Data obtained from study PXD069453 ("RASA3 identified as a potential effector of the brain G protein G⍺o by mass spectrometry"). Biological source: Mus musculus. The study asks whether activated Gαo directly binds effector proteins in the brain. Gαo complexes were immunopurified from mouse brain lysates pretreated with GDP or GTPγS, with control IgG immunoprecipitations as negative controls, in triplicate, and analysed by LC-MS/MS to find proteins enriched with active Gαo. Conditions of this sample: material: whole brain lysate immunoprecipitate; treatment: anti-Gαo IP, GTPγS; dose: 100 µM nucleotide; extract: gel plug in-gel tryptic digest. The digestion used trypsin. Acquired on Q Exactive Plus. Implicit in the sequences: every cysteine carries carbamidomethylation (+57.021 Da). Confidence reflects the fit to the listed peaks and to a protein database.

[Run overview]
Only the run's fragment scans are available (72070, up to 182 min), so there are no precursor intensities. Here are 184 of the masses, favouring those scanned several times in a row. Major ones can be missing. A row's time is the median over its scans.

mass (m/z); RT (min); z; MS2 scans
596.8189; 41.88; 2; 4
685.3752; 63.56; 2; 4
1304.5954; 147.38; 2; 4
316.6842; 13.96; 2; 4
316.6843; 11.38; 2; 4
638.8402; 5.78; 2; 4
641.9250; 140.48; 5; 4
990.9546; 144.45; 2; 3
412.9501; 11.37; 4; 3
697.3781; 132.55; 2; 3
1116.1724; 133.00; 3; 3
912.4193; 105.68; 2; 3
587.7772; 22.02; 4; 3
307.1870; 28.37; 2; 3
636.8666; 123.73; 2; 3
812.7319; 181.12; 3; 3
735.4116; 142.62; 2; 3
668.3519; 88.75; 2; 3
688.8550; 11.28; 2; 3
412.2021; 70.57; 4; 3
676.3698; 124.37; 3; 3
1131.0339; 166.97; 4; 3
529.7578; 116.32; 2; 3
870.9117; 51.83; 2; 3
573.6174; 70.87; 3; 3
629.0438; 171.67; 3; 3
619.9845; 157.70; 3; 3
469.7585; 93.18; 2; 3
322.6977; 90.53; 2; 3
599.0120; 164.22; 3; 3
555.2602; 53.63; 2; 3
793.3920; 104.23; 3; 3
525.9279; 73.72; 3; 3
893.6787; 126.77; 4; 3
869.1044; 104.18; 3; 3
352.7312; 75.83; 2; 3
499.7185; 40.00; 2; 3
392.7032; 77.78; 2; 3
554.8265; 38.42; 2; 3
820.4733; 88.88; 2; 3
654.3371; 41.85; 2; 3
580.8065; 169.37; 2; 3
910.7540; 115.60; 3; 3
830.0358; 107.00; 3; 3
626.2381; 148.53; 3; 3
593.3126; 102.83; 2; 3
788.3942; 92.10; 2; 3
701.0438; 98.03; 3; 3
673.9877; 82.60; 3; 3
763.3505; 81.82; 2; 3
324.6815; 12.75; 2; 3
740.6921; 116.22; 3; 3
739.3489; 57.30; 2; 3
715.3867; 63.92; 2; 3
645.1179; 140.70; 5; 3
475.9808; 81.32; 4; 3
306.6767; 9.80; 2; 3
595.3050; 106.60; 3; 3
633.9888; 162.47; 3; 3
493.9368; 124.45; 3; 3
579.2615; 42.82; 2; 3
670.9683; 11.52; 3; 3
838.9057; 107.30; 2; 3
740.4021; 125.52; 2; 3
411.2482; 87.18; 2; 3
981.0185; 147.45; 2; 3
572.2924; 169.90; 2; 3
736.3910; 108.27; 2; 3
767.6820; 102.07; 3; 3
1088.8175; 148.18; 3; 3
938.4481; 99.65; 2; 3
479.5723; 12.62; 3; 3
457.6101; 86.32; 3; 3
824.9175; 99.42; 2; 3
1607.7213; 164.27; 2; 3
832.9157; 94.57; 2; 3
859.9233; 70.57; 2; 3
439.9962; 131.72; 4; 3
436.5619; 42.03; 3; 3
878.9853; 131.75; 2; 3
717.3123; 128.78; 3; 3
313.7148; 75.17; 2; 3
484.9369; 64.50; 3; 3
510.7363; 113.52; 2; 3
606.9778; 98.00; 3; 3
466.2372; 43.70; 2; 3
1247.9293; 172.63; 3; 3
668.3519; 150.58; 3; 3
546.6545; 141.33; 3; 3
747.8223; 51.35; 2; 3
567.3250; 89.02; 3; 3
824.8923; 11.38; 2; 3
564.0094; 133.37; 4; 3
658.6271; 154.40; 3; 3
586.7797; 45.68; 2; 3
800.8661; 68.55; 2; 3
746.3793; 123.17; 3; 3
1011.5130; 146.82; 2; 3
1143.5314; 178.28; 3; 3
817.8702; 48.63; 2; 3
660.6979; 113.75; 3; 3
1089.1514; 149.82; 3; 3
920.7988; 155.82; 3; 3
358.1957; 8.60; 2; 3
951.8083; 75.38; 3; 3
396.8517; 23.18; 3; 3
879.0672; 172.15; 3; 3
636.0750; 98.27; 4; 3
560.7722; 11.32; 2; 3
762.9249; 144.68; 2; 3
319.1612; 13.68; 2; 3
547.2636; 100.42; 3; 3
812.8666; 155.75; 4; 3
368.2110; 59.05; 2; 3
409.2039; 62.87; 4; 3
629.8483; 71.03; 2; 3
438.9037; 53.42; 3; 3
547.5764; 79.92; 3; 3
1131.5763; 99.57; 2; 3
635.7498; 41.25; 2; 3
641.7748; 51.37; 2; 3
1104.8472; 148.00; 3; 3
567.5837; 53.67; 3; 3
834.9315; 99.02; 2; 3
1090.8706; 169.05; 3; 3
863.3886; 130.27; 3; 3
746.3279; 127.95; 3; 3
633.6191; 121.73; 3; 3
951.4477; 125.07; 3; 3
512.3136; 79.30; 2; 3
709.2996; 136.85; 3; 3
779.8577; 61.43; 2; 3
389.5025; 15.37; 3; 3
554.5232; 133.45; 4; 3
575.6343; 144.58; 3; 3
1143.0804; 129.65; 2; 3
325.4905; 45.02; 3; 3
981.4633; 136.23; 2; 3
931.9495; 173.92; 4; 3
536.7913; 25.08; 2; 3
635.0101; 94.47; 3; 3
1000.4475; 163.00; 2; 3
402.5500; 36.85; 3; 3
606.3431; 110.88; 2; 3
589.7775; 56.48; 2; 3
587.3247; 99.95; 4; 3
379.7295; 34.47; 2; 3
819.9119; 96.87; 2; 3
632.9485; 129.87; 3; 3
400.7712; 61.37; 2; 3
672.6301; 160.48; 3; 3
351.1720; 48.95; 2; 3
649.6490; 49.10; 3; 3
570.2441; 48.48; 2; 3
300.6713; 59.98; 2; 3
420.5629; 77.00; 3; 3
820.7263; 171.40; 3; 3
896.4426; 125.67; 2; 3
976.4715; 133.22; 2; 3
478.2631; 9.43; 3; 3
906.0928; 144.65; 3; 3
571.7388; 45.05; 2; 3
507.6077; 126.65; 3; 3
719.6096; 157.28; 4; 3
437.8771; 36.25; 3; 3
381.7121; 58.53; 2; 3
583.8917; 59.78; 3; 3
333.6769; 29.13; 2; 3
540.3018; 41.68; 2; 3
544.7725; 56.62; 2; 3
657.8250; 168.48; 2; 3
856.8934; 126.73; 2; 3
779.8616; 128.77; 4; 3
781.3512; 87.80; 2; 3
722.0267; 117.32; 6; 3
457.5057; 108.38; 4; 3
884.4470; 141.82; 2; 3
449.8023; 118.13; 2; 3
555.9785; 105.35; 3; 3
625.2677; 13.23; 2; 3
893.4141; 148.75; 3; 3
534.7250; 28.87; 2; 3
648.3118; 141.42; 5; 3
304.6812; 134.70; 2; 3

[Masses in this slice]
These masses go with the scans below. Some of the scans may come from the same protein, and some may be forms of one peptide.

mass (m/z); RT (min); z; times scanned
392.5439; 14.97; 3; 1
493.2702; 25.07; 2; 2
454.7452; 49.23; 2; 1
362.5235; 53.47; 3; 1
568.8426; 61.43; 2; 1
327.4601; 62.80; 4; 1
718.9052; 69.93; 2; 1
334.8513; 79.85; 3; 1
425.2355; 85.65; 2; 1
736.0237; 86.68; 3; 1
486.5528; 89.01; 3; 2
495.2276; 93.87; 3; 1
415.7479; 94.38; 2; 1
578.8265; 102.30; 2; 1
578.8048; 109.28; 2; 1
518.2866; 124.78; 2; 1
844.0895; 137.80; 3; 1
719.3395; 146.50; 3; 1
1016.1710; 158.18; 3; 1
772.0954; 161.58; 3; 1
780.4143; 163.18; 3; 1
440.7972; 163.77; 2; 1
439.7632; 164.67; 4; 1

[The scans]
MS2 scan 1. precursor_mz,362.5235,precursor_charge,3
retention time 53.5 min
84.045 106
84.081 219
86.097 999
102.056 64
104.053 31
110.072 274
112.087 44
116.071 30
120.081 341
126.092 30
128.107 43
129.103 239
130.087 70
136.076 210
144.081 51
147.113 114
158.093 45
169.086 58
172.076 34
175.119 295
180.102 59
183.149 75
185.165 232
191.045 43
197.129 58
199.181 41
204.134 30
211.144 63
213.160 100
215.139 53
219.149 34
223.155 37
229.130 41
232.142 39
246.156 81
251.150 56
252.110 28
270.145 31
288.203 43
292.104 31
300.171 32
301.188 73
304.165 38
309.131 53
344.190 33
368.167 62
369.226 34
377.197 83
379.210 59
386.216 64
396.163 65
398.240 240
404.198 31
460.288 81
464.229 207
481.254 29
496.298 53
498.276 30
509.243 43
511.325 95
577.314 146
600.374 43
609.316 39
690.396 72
Top hit: SGNHILSMAR, probability 98%
Protein: Copine-8 (Cpne8, Q9DC53)
Matched peaks:
* 86.097 = immonium L/I
* 175.119 = y1
* 110.072 = immonium H
* 464.229 = y4
* 577.314 = y5
* 377.197 = y3
* 246.156 = y2
* 690.396 = y6
* 396.163 = b4
* 368.167 = a4
* 309.131 = int GNH
* 158.093 = y1-NH3
* 112.087 = immonium R-NH3
* 509.243 = b5
* 229.130 = y2-NH3
* 104.053 = immonium M
* 481.254 = a5

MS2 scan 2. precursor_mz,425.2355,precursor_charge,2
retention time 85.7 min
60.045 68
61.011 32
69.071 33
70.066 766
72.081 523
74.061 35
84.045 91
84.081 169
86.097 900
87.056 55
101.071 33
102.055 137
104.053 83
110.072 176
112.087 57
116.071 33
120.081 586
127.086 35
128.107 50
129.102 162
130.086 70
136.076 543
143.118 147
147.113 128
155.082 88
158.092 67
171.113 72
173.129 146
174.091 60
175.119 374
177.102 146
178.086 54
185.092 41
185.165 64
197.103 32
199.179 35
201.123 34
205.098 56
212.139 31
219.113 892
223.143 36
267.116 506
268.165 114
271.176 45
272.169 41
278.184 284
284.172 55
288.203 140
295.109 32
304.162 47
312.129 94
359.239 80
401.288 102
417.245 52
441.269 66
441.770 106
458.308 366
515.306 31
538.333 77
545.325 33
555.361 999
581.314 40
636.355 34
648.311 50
Top hit: YMPGLLR, probability 99%
Protein: Ryanodine receptor 2 (Ryr2, E9Q401)
Matched peaks:
* 555.361 = y5
* 86.097 = immonium L/I
* 70.066 = immonium P
* 136.076 = immonium Y
* 267.116 = a2
* 175.119 = y1
* 458.308 = y4
* 278.184 = y5²⁺
* 143.118 = int GL-CO
* 288.203 = y2
* 268.165 = int PGL
* 401.288 = y3
* 155.082 = int PG
* 104.053 = immonium M
* 538.333 = y5-NH3
* 171.113 = int GL
* 158.092 = y1-NH3
* 112.087 = immonium R-NH3
* 271.176 = y2-NH3
* 127.086 = int PG-CO
* 295.109 = b2

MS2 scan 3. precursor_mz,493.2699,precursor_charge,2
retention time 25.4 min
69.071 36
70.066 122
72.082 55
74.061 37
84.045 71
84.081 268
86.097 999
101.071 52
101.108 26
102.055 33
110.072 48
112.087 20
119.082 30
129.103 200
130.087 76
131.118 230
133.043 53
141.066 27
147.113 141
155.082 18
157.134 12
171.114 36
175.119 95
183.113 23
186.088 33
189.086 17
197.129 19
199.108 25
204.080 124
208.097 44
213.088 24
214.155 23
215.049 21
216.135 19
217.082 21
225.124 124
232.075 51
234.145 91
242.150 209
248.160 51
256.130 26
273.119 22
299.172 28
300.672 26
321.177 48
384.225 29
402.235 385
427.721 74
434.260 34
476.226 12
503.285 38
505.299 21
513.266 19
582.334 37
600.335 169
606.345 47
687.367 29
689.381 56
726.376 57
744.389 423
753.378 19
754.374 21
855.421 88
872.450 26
Top hit: IQGSPTPASK, probability 99%
Protein: Caskin-1 (Caskin1, Q6P9K8)
Matched peaks:
* 86.097 = immonium L/I
* 744.389 = y8
* 402.235 = y4
* 84.081 = immonium K-NH3
* 242.150 = b2
* 129.103 = y1-H2O
* 600.335 = y6
* 147.113 = y1
* 225.124 = b2-NH3
* 70.066 = immonium P
* 234.145 = y2
* 855.421 = y9-NH3
* 130.087 = y1-NH3
* 427.721 = y9-H2O²⁺
* 84.045 = immonium Q-NH3
* 726.376 = y8-H2O
* 101.071 = immonium Q
* 503.285 = y5
* 74.061 = immonium T
* 171.114 = int PT-CO
* 186.088 = int QG
* 384.225 = y4-H2O
* 687.367 = y7
* 299.172 = b3
* 101.108 = immonium K
* 256.130 = int PAS
* 300.672 = y6²⁺
* 872.450 = y9
* 199.108 = int PT
* 214.155 = a2
* 273.119 = int QGS
* 216.135 = y2-H2O

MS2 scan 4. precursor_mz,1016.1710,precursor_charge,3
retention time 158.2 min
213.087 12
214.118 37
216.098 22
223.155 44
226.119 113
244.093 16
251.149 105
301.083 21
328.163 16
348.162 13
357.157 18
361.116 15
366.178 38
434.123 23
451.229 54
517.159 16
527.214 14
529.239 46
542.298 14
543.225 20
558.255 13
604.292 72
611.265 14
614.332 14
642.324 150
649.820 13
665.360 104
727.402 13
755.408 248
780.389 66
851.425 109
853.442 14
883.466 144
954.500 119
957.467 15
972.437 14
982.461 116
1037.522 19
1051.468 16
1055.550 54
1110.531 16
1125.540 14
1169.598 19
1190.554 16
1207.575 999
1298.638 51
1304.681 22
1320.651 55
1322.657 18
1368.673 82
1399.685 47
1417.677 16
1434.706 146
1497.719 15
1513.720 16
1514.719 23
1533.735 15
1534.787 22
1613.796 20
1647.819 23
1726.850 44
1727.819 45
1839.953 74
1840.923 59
Top hit: HLDYLIQATNETNVNIPQMADTLFER, probability 99%
Protein: Clathrin coat assembly protein AP180 (Snap91, Q61548)
Matched peaks:
* 1207.575 = y10
* 755.408 = b6
* 642.324 = b5
* 1434.706 = y12
* 883.466 = b7
* 954.500 = b8
* 982.461 = y8
* 226.119 = y3²⁺
* 851.425 = y7
* 251.149 = b2
* 665.360 = y5
* 604.292 = y10²⁺
* 780.389 = y6
* 1320.651 = y11
* 451.229 = y3
* 1055.550 = b9
* 1298.638 = b11
* 1399.685 = b12
* 529.239 = b4
* 223.155 = a2
* 1726.850 = b15
* 366.178 = b3
* 214.118 = int NV
* 1514.719 = b13 13C
* 1647.819 = y14
* 216.098 = int TN
* 543.225 = int PQMAD
* 1169.598 = b10
* 357.157 = int PQM
* 328.163 = int NVN
* 1513.720 = b13
* 1190.554 = y10-NH3
* 1417.677 = y12-NH3
* 244.093 = int NE
* 1110.531 = y9
* 614.332 = a5
* 1125.540 = b20-NH3²⁺
* 348.162 = b3-H2O
* 649.820 = b11²⁺

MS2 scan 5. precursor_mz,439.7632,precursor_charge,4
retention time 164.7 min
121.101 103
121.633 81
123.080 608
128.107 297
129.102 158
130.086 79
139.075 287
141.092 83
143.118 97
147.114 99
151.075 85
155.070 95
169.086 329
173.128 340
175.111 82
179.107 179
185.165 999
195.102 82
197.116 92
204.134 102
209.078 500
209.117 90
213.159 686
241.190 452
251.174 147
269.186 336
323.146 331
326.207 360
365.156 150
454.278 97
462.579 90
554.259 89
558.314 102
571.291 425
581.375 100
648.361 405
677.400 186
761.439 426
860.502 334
Top hit: [Acetyl]-LLGNMIVIVLGHHLGK, probability 85%
Protein: Hemoglobin subunit beta-1 (Hbb-b1, P02088) (or a close relative)
Matched peaks:
* 241.190 = a2
* 761.439 = y7
* 571.291 = b5
* 648.361 = y6
* 326.207 = b3
* 269.186 = b2
* 860.502 = y8
* 128.107 = a1
* 129.102 = y1-H2O
* 251.174 = b2-H2O
* 204.134 = y2
* 147.114 = y1
* 454.278 = y4
* 554.259 = b5-NH3
* 130.086 = y1-NH3

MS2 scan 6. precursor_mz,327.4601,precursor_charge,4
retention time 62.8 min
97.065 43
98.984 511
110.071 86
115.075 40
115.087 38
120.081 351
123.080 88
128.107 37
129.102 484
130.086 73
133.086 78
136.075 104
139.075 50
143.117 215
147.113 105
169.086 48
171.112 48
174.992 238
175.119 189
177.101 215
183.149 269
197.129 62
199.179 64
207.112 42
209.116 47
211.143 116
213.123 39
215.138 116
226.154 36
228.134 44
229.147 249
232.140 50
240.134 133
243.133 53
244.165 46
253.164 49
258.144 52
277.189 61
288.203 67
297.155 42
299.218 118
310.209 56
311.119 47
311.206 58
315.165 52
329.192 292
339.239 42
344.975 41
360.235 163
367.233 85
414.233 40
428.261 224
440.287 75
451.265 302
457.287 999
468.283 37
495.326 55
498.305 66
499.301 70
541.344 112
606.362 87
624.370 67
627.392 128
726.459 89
Top hit: LEKPIVGIPGRK, probability 99%
Protein: Copine-8 (Cpne8, Q9DC53)
Matched peaks:
* 457.287 = y4
* 129.102 = y1-H2O
* 229.147 = y4²⁺
* 360.235 = y3
* 627.392 = y6
* 215.138 = a2
* 147.113 = y1
* 726.459 = y7
* 367.233 = int PIVG
* 440.287 = a4
* 130.086 = y1-NH3
* 243.133 = b2
* 339.239 = int KPI
* 468.283 = b4

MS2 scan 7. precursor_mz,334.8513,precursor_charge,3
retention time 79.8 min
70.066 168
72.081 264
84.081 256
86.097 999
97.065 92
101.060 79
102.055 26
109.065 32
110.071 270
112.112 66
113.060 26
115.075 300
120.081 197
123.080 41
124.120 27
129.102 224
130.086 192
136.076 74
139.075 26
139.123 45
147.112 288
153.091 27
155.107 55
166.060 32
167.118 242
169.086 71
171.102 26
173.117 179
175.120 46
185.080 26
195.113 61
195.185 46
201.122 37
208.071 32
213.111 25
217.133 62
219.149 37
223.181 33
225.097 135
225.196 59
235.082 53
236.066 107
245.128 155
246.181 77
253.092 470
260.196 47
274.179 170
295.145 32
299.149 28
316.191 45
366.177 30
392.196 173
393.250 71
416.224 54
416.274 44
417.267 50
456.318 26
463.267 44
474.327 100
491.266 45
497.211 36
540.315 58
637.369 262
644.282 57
Top hit: LDHPFFVK, probability 99%
Protein: 3-phosphoinositide-dependent protein kinase 1 (Pdpk1, Q9Z2A0)
Matched peaks:
* 86.097 = immonium L/I
* 253.092 = int DH
* 147.112 = y1
* 110.071 = immonium H
* 72.081 = immonium V
* 637.369 = y5
* 84.081 = immonium K-NH3
* 129.102 = y1-H2O
* 120.081 = immonium F
* 130.086 = y1-NH3
* 392.196 = int PFF
* 70.066 = immonium P
* 245.128 = int PF
* 225.097 = int DH-CO
* 246.181 = y2
* 393.250 = y3
* 217.133 = int PF-CO
* 540.315 = y4
* 491.266 = int PFFV
* 201.122 = a2
* 497.211 = int DHPF
* 295.145 = int FF
* 366.177 = b3

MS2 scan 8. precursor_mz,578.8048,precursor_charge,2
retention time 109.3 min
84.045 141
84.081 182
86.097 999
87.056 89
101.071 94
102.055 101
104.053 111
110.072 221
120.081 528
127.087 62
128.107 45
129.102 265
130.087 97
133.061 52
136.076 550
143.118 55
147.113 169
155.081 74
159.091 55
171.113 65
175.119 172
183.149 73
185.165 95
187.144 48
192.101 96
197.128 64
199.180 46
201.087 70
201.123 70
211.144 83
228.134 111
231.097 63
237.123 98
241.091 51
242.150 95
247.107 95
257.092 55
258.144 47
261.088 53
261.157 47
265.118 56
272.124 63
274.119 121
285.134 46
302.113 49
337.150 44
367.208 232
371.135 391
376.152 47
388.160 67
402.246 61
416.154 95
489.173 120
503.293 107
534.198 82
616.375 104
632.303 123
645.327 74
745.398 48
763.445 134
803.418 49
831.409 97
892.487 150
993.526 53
Top hit: YTEFLTGLGR, probability 99%
Protein: Tuberin (Tsc2, Q61037)
Matched peaks:
* 86.097 = immonium L/I
* 136.076 = immonium Y
* 120.081 = immonium F
* 175.119 = y1
* 892.487 = y8
* 84.045 = immonium E-H2O
* 763.445 = y7
* 228.134 = int GLG
* 503.293 = y5
* 616.375 = y6
* 102.055 = immonium E
* 237.123 = a2
* 247.107 = b2-H2O
* 402.246 = y4
* 265.118 = b2
* 993.526 = y9
* 376.152 = b3-H2O

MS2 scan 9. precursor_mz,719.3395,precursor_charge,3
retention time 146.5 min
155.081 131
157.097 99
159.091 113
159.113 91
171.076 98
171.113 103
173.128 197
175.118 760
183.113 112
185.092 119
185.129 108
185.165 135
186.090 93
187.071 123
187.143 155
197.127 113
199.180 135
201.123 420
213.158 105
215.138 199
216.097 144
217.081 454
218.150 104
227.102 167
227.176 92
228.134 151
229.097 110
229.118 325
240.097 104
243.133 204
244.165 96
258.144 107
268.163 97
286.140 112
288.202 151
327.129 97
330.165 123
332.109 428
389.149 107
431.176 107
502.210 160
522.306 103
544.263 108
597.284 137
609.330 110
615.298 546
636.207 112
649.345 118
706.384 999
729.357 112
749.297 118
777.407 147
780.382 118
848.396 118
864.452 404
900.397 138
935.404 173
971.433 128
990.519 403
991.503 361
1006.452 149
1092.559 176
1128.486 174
Top hit: TDDVISCCLDLSAPSISFR, probability 99%
Protein: Ryanodine receptor 2 (Ryr2, E9Q401)
Matched peaks:
* 706.384 = y6
* 175.118 = y1
* 217.081 = b2
* 332.109 = b3
* 864.452 = y8
* 1092.559 = y10
* 609.330 = y5
* 544.263 = b5
* 431.176 = b4
* 389.149 = int CLD
* 522.306 = y4

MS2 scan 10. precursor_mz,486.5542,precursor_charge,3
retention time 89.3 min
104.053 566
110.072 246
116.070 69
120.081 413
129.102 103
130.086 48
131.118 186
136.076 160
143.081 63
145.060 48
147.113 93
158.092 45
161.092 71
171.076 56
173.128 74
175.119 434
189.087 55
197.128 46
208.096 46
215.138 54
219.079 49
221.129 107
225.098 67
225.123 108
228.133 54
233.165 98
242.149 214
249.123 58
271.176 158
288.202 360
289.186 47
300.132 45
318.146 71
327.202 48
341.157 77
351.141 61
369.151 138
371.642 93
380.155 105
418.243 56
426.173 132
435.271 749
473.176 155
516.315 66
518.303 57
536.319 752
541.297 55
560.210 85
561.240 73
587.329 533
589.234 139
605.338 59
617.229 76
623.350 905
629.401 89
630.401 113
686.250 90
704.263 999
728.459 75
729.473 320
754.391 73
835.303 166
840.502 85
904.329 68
Top hit: SGSHGYDMSTFIR, probability 99%
Protein: Clathrin coat assembly protein AP180 (Snap91, Q61548)
Matched peaks:
* 704.263 = b7
* 623.350 = y5
* 536.319 = y4
* 435.271 = y3
* 104.053 = immonium M
* 175.119 = y1
* 120.081 = immonium F
* 288.202 = y2
* 110.072 = immonium H
* 835.303 = b8
* 136.076 = immonium Y
* 271.176 = y2-NH3
* 473.176 = int HGYD
* 589.234 = b6
* 369.151 = b4
* 426.173 = b5
* 221.129 = int TF-CO
* 686.250 = b7-H2O
* 341.157 = a4
* 561.240 = a6
* 754.391 = y6
* 161.092 = int ST-CO
* 904.329 = b9-H2O
* 225.098 = int SH
* 351.141 = b4-H2O
* 605.338 = y5-H2O
* 249.123 = int TF
* 518.303 = y4-H2O
* 171.076 = int ST-H2O
* 418.243 = y3-NH3
* 189.087 = int ST
* 219.079 = int MS
* 145.060 = b2
* 158.092 = y1-NH3

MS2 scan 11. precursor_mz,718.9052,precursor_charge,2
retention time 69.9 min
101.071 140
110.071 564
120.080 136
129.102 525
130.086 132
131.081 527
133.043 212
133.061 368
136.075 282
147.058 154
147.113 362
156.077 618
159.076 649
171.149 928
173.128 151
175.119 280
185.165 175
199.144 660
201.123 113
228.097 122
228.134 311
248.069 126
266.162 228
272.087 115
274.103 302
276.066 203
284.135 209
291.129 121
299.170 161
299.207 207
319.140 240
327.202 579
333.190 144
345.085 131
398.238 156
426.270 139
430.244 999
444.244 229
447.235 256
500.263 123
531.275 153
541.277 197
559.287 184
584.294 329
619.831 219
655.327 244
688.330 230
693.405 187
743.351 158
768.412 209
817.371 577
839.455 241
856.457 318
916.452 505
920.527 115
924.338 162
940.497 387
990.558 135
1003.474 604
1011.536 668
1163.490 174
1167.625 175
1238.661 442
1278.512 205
Top hit: VVAGVATALAHKYH, probability 99%
Protein: Hemoglobin subunit beta-1 (Hbb-b1, P02088) (or a close relative)
Matched peaks:
* 171.149 = a2
* 1011.536 = y9
* 199.144 = b2
* 156.077 = y1
* 327.202 = b4
* 110.071 = immonium H
* 1238.661 = y12
* 940.497 = y8
* 584.294 = y4
* 228.134 = int VAG
* 136.075 = immonium Y
* 447.235 = y3
* 655.327 = y5
* 839.455 = y7
* 319.140 = y2
* 619.831 = y12²⁺
* 768.412 = y6
* 299.207 = a4
* 1167.625 = y11
* 299.170 = int AGVA
* 426.270 = b5
* 500.263 = int AHKY
Probable co-eluting peptide: SADCSVEEEPWK (2+, m/z 718.80): y1 147.113, b2 159.076, b3 274.103, y2 333.190, y3 430.244, y4 559.287, y5 688.330, y6 817.371, y8 1003.474

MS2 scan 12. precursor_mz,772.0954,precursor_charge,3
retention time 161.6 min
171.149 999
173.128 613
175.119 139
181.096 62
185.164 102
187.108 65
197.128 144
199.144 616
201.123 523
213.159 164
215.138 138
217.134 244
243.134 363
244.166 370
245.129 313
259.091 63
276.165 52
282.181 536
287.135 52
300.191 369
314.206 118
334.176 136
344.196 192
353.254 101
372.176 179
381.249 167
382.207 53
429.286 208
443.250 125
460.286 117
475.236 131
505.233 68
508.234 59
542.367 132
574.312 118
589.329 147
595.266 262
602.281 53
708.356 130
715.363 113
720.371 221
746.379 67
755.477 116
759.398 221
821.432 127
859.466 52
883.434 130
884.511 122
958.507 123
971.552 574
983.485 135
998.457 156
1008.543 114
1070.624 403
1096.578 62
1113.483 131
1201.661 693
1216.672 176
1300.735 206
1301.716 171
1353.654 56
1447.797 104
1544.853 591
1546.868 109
Top hit: VVTVLEEPFVMVSENVLGKPK, probability 99%
Protein: Glutamate receptor ionotropic, delta-2 (Grid2, Q61625)
Matched peaks:
* 171.149 = a2
* 1201.661 = y11
* 199.144 = b2
* 173.128 = int VT-CO
* 1544.853 = y14
* 971.552 = y9
* 282.181 = b3-H2O
* 201.123 = int VT
* 1070.624 = y10
* 244.166 = y2
* 300.191 = b3
* 243.134 = int LE
* 245.129 = int PF
* 217.134 = int PF-CO
* 429.286 = y4
* 1300.735 = y12
* 344.196 = int PFV
* 372.176 = int LEE
* 381.249 = b4-H2O
* 213.159 = int VL
* 215.138 = int LE-CO
* 542.367 = y5
* 475.236 = int PFVM
* 443.250 = int TVLE
* 958.507 = y17²⁺
* 314.206 = int TVL
* 755.477 = y7
* 1447.797 = y13
* 185.164 = int VL-CO
* 187.108 = int VS
* 259.091 = int EE

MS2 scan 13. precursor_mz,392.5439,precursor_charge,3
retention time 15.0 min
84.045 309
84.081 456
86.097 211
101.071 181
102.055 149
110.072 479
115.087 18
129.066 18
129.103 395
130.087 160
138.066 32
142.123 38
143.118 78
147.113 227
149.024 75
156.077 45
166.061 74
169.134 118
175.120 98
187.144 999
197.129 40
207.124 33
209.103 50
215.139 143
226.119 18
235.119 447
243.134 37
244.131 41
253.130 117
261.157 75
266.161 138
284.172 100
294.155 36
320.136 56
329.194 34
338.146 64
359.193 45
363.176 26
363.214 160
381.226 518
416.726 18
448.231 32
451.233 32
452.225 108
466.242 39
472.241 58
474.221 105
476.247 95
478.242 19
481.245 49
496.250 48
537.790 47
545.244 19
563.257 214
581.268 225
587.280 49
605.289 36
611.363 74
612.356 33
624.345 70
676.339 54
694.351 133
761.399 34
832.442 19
Top hit: TLEAHKDPHK, probability 99%
Protein: CLIP-associating protein 2 (Clasp2, Q8BRT1)
Matched peaks:
* 187.144 = a2
* 381.226 = y3
* 110.072 = immonium H
* 84.081 = immonium K-NH3
* 235.119 = int PH
* 129.103 = y1-H2O
* 84.045 = immonium E-H2O
* 147.113 = y1
* 86.097 = immonium L/I
* 130.087 = y1-NH3
* 363.214 = y3-H2O
* 102.055 = immonium E
* 215.139 = b2
* 266.161 = y2-H2O
* 452.225 = int AHKD
* 284.172 = y2
* 624.345 = y5
* 338.146 = int EAH
* 472.241 = y8-H2O²⁺
* 320.136 = int EAH-H2O
* 209.103 = int AH
* 481.245 = y8²⁺
* 496.250 = y4
* 537.790 = y9²⁺
* 244.131 = int KD
* 197.129 = b2-H2O
* 466.242 = int EAHK
* 243.134 = int LE
* 761.399 = y6
* 207.124 = int PH-CO
* 451.233 = int LEAH
* 832.442 = y7
* 478.242 = y4-H2O
* 416.726 = y7²⁺

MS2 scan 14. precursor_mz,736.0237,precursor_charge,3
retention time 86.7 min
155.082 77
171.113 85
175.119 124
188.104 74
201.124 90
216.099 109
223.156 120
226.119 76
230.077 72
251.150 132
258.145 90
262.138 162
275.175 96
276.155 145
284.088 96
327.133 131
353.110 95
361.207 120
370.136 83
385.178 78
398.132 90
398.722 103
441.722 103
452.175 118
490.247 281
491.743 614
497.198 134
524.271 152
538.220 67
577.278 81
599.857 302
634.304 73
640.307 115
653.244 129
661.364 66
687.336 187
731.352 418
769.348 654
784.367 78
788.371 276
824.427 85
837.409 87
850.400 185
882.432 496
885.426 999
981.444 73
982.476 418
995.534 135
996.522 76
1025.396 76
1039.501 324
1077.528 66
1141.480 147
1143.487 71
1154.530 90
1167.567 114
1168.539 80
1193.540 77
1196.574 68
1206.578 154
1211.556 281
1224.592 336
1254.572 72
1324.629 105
Top hit: HISSSQELLGDGPPGPGSPMSR, probability 99%
Protein: Caskin-1 (Caskin1, Q6P9K8)
Matched peaks:
* 885.426 = y9
* 769.348 = b7
* 491.743 = y10²⁺
* 882.432 = b8
* 982.476 = y10
* 731.352 = y7
* 1224.592 = b12
* 1039.501 = y11
* 490.247 = y4
* 1211.556 = y13
* 788.371 = y8
* 850.400 = b18-NH3²⁺
* 1206.578 = b12-H2O
* 251.150 = b2
* 327.133 = int GDGP
* 175.119 = y1
* 223.156 = a2
* 640.307 = b6
* 1167.567 = b11
* 216.099 = int SQ
* 1324.629 = y14
* 441.722 = b8²⁺
* 1154.530 = y12
* 201.124 = int IS
* 171.113 = int LG
* 577.278 = y5
* 385.178 = b7²⁺
* 1193.540 = y13-H2O
* 155.082 = int GP
* 188.104 = int SQ-CO
* 634.304 = y6
* 230.077 = int GDG

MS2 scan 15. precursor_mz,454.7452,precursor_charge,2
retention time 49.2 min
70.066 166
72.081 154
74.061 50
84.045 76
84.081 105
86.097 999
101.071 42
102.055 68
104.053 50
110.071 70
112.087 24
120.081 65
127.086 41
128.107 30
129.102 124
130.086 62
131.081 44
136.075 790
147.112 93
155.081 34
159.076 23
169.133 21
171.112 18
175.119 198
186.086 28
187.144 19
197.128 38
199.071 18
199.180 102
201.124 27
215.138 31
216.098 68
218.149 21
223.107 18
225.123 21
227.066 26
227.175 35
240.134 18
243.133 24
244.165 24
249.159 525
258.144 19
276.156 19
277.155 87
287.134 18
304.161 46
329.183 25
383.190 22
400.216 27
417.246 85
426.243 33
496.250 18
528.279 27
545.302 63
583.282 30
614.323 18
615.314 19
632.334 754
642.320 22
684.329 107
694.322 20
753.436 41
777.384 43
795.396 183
Top hit: LYSQLER, probability 99%
Protein: Tropomyosin 3, gamma (Tpm3, D3Z6I8)
Matched peaks:
* 86.097 = immonium L/I
* 136.075 = immonium Y
* 632.334 = y5
* 249.159 = a2
* 175.119 = y1
* 795.396 = y6
* 277.155 = b2
* 417.246 = y3
* 84.045 = immonium E-H2O
* 102.055 = immonium E
* 216.098 = int SQ
* 545.302 = y4
* 304.161 = y2
* 777.384 = y6-H2O
* 101.071 = immonium Q
* 215.138 = int LE-CO
* 400.216 = y3-NH3
* 528.279 = y4-NH3
* 329.183 = int SQL
* 112.087 = immonium R-NH3
* 243.133 = int LE
* 225.123 = int LE-H2O
* 615.314 = y5-NH3
* 287.134 = y2-NH3
* 614.323 = y5-H2O

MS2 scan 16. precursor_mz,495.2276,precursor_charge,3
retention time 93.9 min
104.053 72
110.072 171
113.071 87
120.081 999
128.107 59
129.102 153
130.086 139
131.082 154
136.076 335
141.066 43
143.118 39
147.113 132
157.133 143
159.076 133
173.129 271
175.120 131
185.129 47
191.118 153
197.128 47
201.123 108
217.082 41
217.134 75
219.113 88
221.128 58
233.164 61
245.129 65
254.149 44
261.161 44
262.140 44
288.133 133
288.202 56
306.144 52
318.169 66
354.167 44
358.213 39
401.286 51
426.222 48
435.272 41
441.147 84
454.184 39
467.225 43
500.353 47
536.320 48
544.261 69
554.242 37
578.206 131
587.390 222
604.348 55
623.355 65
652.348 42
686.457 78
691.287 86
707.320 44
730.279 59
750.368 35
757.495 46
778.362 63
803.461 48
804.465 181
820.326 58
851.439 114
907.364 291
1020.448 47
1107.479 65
Relative to scan 10, the neutral mass is about 26.02 Da heavier. The peaks in common include scan 10's y1, y2, y3, y4 and y5. Shifted by that mass: scan 10's b7 to 730.279.
Top hit: [Delta:H(2)C(2)]-SGSHGYDMSTFIR, probability 60%
Protein: Clathrin coat assembly protein AP180 (Snap91, Q61548), if the peptide is right
Matched peaks:
* 120.081 = immonium F
* 136.076 = immonium Y
* 110.072 = immonium H
* 175.120 = y1
* 104.053 = immonium M
* 623.355 = y5
* 730.279 = b7
* 288.202 = y2
* 536.320 = y4
* 435.272 = y3

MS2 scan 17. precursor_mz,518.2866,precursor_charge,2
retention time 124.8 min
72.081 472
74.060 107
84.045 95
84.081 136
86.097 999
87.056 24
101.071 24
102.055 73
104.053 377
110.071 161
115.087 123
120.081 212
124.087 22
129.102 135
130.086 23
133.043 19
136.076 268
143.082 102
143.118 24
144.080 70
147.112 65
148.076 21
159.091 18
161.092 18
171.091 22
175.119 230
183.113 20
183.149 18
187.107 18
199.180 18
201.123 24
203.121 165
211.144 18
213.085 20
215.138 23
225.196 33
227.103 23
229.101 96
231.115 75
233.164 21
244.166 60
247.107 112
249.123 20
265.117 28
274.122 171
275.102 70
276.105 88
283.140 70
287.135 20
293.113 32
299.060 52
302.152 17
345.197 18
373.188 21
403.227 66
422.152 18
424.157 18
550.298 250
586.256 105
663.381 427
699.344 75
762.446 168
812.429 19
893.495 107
Top hit: AAMVLFLDR, probability 99%
Protein: Ryanodine receptor 2 (Ryr2, E9Q401)
Matched peaks:
* 86.097 = immonium L/I
* 72.081 = immonium V
* 663.381 = y5
* 104.053 = immonium M
* 550.298 = y4
* 175.119 = y1
* 120.081 = immonium F
* 274.122 = b3
* 762.446 = y6
* 203.121 = int MV-CO
* 115.087 = a2
* 893.495 = y7
* 143.082 = b2
* 231.115 = int MV
* 403.227 = y3
* 373.188 = b4
* 345.197 = a4
* 302.152 = int AMV

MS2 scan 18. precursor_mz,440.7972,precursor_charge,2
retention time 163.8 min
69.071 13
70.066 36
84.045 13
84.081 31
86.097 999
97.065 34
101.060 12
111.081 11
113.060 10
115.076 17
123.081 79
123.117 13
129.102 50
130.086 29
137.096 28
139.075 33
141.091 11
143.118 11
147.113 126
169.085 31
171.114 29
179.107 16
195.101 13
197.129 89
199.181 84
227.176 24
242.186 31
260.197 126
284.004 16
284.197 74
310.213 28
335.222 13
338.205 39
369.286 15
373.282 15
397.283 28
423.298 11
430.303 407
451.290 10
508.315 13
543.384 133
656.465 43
Top hit: [Gln->pyro-Glu]-QLLIGLLK, probability 99%
Protein: Syndetin (Vps50, Q8CI71)
Matched peaks:
* 86.097 = immonium L/I
* 430.303 = y4
* 543.384 = y5
* 147.113 = y1
* 260.197 = y2
* 197.129 = a2
* 199.181 = int LL-CO
* 284.197 = int LIG
* 129.102 = y1-H2O
* 656.465 = y6
* 338.205 = b3
* 84.081 = immonium K-NH3
* 242.186 = y2-H2O
* 171.114 = int IG
* 130.086 = y1-NH3
* 310.213 = a3
* 397.283 = int LLIG
* 227.176 = int LL
* 373.282 = y3
* 84.045 = a1
* 508.315 = b5
* 423.298 = a4
* 143.118 = int IG-CO
* 451.290 = b4

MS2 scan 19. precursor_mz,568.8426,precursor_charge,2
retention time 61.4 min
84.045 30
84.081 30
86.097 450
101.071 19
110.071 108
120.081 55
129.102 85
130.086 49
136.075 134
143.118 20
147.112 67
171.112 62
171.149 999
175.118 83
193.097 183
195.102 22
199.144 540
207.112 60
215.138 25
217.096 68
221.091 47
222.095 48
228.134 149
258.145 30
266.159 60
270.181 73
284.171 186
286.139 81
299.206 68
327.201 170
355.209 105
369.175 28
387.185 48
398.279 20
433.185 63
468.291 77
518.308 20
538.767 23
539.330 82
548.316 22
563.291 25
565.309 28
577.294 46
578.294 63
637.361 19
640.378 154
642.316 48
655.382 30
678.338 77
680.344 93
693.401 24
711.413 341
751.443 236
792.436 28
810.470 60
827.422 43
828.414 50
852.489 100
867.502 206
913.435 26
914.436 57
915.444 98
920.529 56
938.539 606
Compared with scan 11, this peptide measures about 300.13 Da lighter. The peaks in common include scan 11's b2 and b4. Moved by the same mass: that scan's y3 to 147.112 (y1 here), y4 to 284.171 (y2 here), y5 to 355.209 (y3 here), y6 to 468.291 (y4 here), y7 to 539.330 (y5 here).
Top hit: VVAGVATALAHK, probability 99%
Protein: Hemoglobin subunit beta-1 (Hbb-b1, P02088) (or a close relative)
Matched peaks:
* 171.149 = a2
* 938.539 = y10
* 199.144 = b2
* 86.097 = immonium L/I
* 711.413 = y7
* 867.502 = y9
* 284.171 = y2
* 327.201 = b4
* 640.378 = y6
* 228.134 = int VAG
* 110.071 = immonium H
* 355.209 = y3
* 129.102 = y1-H2O
* 539.330 = y5
* 468.291 = y4
* 270.181 = b3
* 299.206 = a4
* 147.112 = y1
* 171.112 = int VA
* 266.159 = y2-H2O
* 920.529 = y10-H2O
* 130.086 = y1-NH3
* 84.081 = immonium K-NH3
* 693.401 = y7-H2O
* 143.118 = int VA-CO

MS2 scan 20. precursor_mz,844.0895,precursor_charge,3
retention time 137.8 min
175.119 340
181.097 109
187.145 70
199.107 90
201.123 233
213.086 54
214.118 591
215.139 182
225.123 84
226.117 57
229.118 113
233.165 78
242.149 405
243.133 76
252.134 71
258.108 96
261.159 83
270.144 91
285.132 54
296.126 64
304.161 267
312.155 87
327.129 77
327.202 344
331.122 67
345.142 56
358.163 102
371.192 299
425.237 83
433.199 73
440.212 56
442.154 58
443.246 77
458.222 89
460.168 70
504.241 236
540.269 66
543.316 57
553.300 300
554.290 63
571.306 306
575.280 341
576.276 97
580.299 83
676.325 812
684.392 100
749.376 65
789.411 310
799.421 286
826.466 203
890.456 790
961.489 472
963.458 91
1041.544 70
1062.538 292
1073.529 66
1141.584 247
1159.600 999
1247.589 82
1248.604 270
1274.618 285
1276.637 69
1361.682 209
Top hit: IQESLIDLEGSADPTATLTAAEER, probability 99%
Protein: Syndetin (Vps50, Q8CI71)
Matched peaks:
* 1159.600 = y11
* 676.325 = y6
* 890.456 = y8
* 961.489 = y9
* 242.149 = b2
* 575.280 = y5
* 175.119 = y1
* 789.411 = y7
* 571.306 = b5
* 553.300 = b5-H2O
* 371.192 = b3
* 1062.538 = y10
* 799.421 = b7
* 1274.618 = y12
* 304.161 = y2
* 1141.584 = y11-H2O
* 504.241 = y4
* 201.123 = int SL
* 215.139 = int TL
* 229.118 = int ID
* 181.097 = int PT-H2O
* 358.163 = int DLE
* 684.392 = b6
* 258.108 = int QE
* 270.144 = int PTA
* 199.107 = int PT
* 458.222 = b4
* 225.123 = b2-NH3
* 580.299 = y11²⁺
* 327.129 = int QES-H2O
* 443.246 = int ESLI
* 243.133 = int LE
* 433.199 = y3
* 252.134 = int PTA-H2O
* 187.145 = int TL-CO
* 1041.544 = b9
* 331.122 = int GSAD
* 543.316 = a5
* 345.142 = int QES
* 440.212 = b4-H2O
* 213.086 = int DP

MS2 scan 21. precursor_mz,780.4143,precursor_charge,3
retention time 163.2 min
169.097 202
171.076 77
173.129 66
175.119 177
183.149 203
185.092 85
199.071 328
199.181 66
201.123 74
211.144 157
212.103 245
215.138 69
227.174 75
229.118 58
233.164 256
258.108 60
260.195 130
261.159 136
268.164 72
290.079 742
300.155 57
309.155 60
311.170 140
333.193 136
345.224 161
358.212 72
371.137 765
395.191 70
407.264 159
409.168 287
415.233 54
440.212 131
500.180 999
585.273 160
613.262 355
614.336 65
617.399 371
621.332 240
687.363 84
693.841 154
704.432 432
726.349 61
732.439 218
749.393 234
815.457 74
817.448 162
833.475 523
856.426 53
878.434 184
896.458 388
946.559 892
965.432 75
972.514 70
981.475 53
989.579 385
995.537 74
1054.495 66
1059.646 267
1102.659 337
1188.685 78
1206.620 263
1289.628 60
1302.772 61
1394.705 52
Top hit: LFPAVFAQATSPNVFQFELGR, probability 99%
Protein: Ryanodine receptor 2 (Ryr2, E9Q401)
Matched peaks:
* 896.458 = y7
* 1206.620 = y10
* 233.164 = a2
* 621.332 = y5
* 749.393 = y6
* 175.119 = y1
* 345.224 = y3
* 311.170 = y5²⁺
* 261.159 = b2
* 995.537 = y8
* 358.212 = b3
* 1394.705 = y12

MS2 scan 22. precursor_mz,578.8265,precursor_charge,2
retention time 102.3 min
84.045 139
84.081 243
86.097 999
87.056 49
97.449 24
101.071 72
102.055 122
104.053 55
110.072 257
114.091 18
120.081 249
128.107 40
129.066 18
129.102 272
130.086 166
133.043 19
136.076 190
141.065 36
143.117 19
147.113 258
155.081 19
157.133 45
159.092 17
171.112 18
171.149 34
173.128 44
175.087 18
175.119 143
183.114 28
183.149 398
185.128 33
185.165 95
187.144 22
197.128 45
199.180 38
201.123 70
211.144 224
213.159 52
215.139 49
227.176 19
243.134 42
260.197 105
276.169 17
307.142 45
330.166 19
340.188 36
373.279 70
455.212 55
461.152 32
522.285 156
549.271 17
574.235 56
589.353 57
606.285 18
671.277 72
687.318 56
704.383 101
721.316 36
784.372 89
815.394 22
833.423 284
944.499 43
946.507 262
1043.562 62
Top hit: LPLEDTDIIK, probability 99%
Protein: Rho guanine nucleotide exchange factor 17 (Arhgef17, Q80U35)
Matched peaks:
* 86.097 = immonium L/I
* 183.149 = a2
* 833.423 = y7
* 129.102 = y1-H2O
* 946.507 = y8
* 147.113 = y1
* 84.081 = immonium K-NH3
* 211.144 = b2
* 130.086 = y1-NH3
* 522.285 = y9²⁺
* 84.045 = immonium E-H2O
* 102.055 = immonium E
* 260.197 = y2
* 704.383 = y6
* 784.372 = b7
* 373.279 = y3
* 1043.562 = y9
* 589.353 = y5
* 455.212 = int PLED
* 215.139 = int LE-CO
* 243.134 = int LE
* 199.180 = int II-CO
* 340.188 = int PLE
* 461.152 = int EDTD
* 227.176 = int II
* 330.166 = int TDI

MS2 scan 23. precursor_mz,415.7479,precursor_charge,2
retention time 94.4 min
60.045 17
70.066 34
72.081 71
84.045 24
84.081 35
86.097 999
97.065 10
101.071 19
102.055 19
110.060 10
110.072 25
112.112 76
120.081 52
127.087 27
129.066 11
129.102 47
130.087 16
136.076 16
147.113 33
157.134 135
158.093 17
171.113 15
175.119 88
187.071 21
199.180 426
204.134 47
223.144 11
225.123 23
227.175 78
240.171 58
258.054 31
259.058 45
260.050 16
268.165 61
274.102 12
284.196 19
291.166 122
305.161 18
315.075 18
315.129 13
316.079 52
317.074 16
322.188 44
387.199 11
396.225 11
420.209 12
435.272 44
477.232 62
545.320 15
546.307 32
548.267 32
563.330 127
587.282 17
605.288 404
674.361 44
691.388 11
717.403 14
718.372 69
Top hit: LPGQFLR, probability 85% or LPGQLFR, probability 5%
The peaks leave doubt about the order of one residue pair.
Protein: Nonsense-mediated mRNA decay factor (2310069G16Rik, A0ABJ3HNX3)
Matched peaks (top candidate):
* 86.097 = immonium L/I
* 563.330 = y4
* 175.119 = y1
* 268.165 = b3
* 240.171 = a3
* 120.081 = immonium F
* 435.272 = y3
* 70.066 = immonium P
* 546.307 = y4-NH3
* 84.045 = immonium Q-NH3
* 101.071 = immonium Q
* 158.093 = y1-NH3
* 545.320 = y4-H2O
* 717.403 = y6
* 396.225 = b4

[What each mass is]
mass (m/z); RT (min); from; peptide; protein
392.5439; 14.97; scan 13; TLEAHKDPHK; Clasp2
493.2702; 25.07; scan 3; IQGSPTPASK; Caskin1
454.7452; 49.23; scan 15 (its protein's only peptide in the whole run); LYSQLER; Tpm3 (rests on one peptide)
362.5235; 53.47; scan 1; SGNHILSMAR; Cpne8
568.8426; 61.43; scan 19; VVAGVATALAHK; Hbb-b1 (or a close relative)
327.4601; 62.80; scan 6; LEKPIVGIPGRK; Cpne8
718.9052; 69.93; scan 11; VVAGVATALAHKYH; Hbb-b1 (or a close relative)
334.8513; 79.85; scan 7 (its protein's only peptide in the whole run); LDHPFFVK; Pdpk1 (rests on one peptide)
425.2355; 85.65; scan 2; YMPGLLR; Ryr2
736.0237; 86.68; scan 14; HISSSQELLGDGPPGPGSPMSR; Caskin1
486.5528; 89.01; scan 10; SGSHGYDMSTFIR; Snap91
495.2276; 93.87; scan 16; [Delta:H(2)C(2)]-SGSHGYDMSTFIR (uncertain); Snap91, if the peptide is right
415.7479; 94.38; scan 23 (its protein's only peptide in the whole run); LPGQFLR; Nonsense-mediated mRNA decay factor (A0ABJ3HNX3) (rests on one peptide)
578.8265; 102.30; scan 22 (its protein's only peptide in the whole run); LPLEDTDIIK; Arhgef17 (rests on one peptide)
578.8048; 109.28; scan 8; YTEFLTGLGR; Tsc2
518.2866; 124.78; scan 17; AAMVLFLDR; Ryr2
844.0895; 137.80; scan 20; IQESLIDLEGSADPTATLTAAEER; Vps50
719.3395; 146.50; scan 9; TDDVISCCLDLSAPSISFR; Ryr2
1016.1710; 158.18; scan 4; HLDYLIQATNETNVNIPQMADTLFER; Snap91
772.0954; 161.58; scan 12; VVTVLEEPFVMVSENVLGKPK; Grid2
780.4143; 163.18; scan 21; LFPAVFAQATSPNVFQFELGR; Ryr2
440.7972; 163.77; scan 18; [Gln->pyro-Glu]-QLLIGLLK; Vps50
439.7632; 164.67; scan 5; [Acetyl]-LLGNMIVIVLGHHLGK; Hbb-b1 (or a close relative)

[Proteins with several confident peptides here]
- Scans 1 and 6: 2 peptides of Copine-8 (Cpne8, Q9DC53). These scans cover residues 144-155 and 526-535 of its 577 residues.
- Scans 2, 9, 17 and 21: 4 peptides of Ryanodine receptor 2 (Ryr2, E9Q401). These scans cover residues 751-769, 1540-1560, 1694-1700 and 2465-2473 of its 4966 residues.
- Scans 3 and 14: 2 peptides of Caskin-1 (Caskin1, Q6P9K8). These scans cover residues 706-727 and 1241-1250 of its 1431 residues.
- Scans 4 and 10: 2 peptides of Clathrin coat assembly protein AP180 (Snap91, Q61548). These scans cover residues 41-66 and 113-125 of its 901 residues. Scan 16 may belong here too.
- Scans 5, 11 and 19: 3 peptides of Hemoglobin subunit beta-1 (Hbb-b1, P02088). These scans cover residues 106-121 and 134-147 of its 147 residues. 2 of the peptides could also come from a close relative.
- Scans 18 and 20: 2 peptides of Syndetin (Vps50, Q8CI71). These scans cover residues 165-172 and 679-702 of its 964 residues.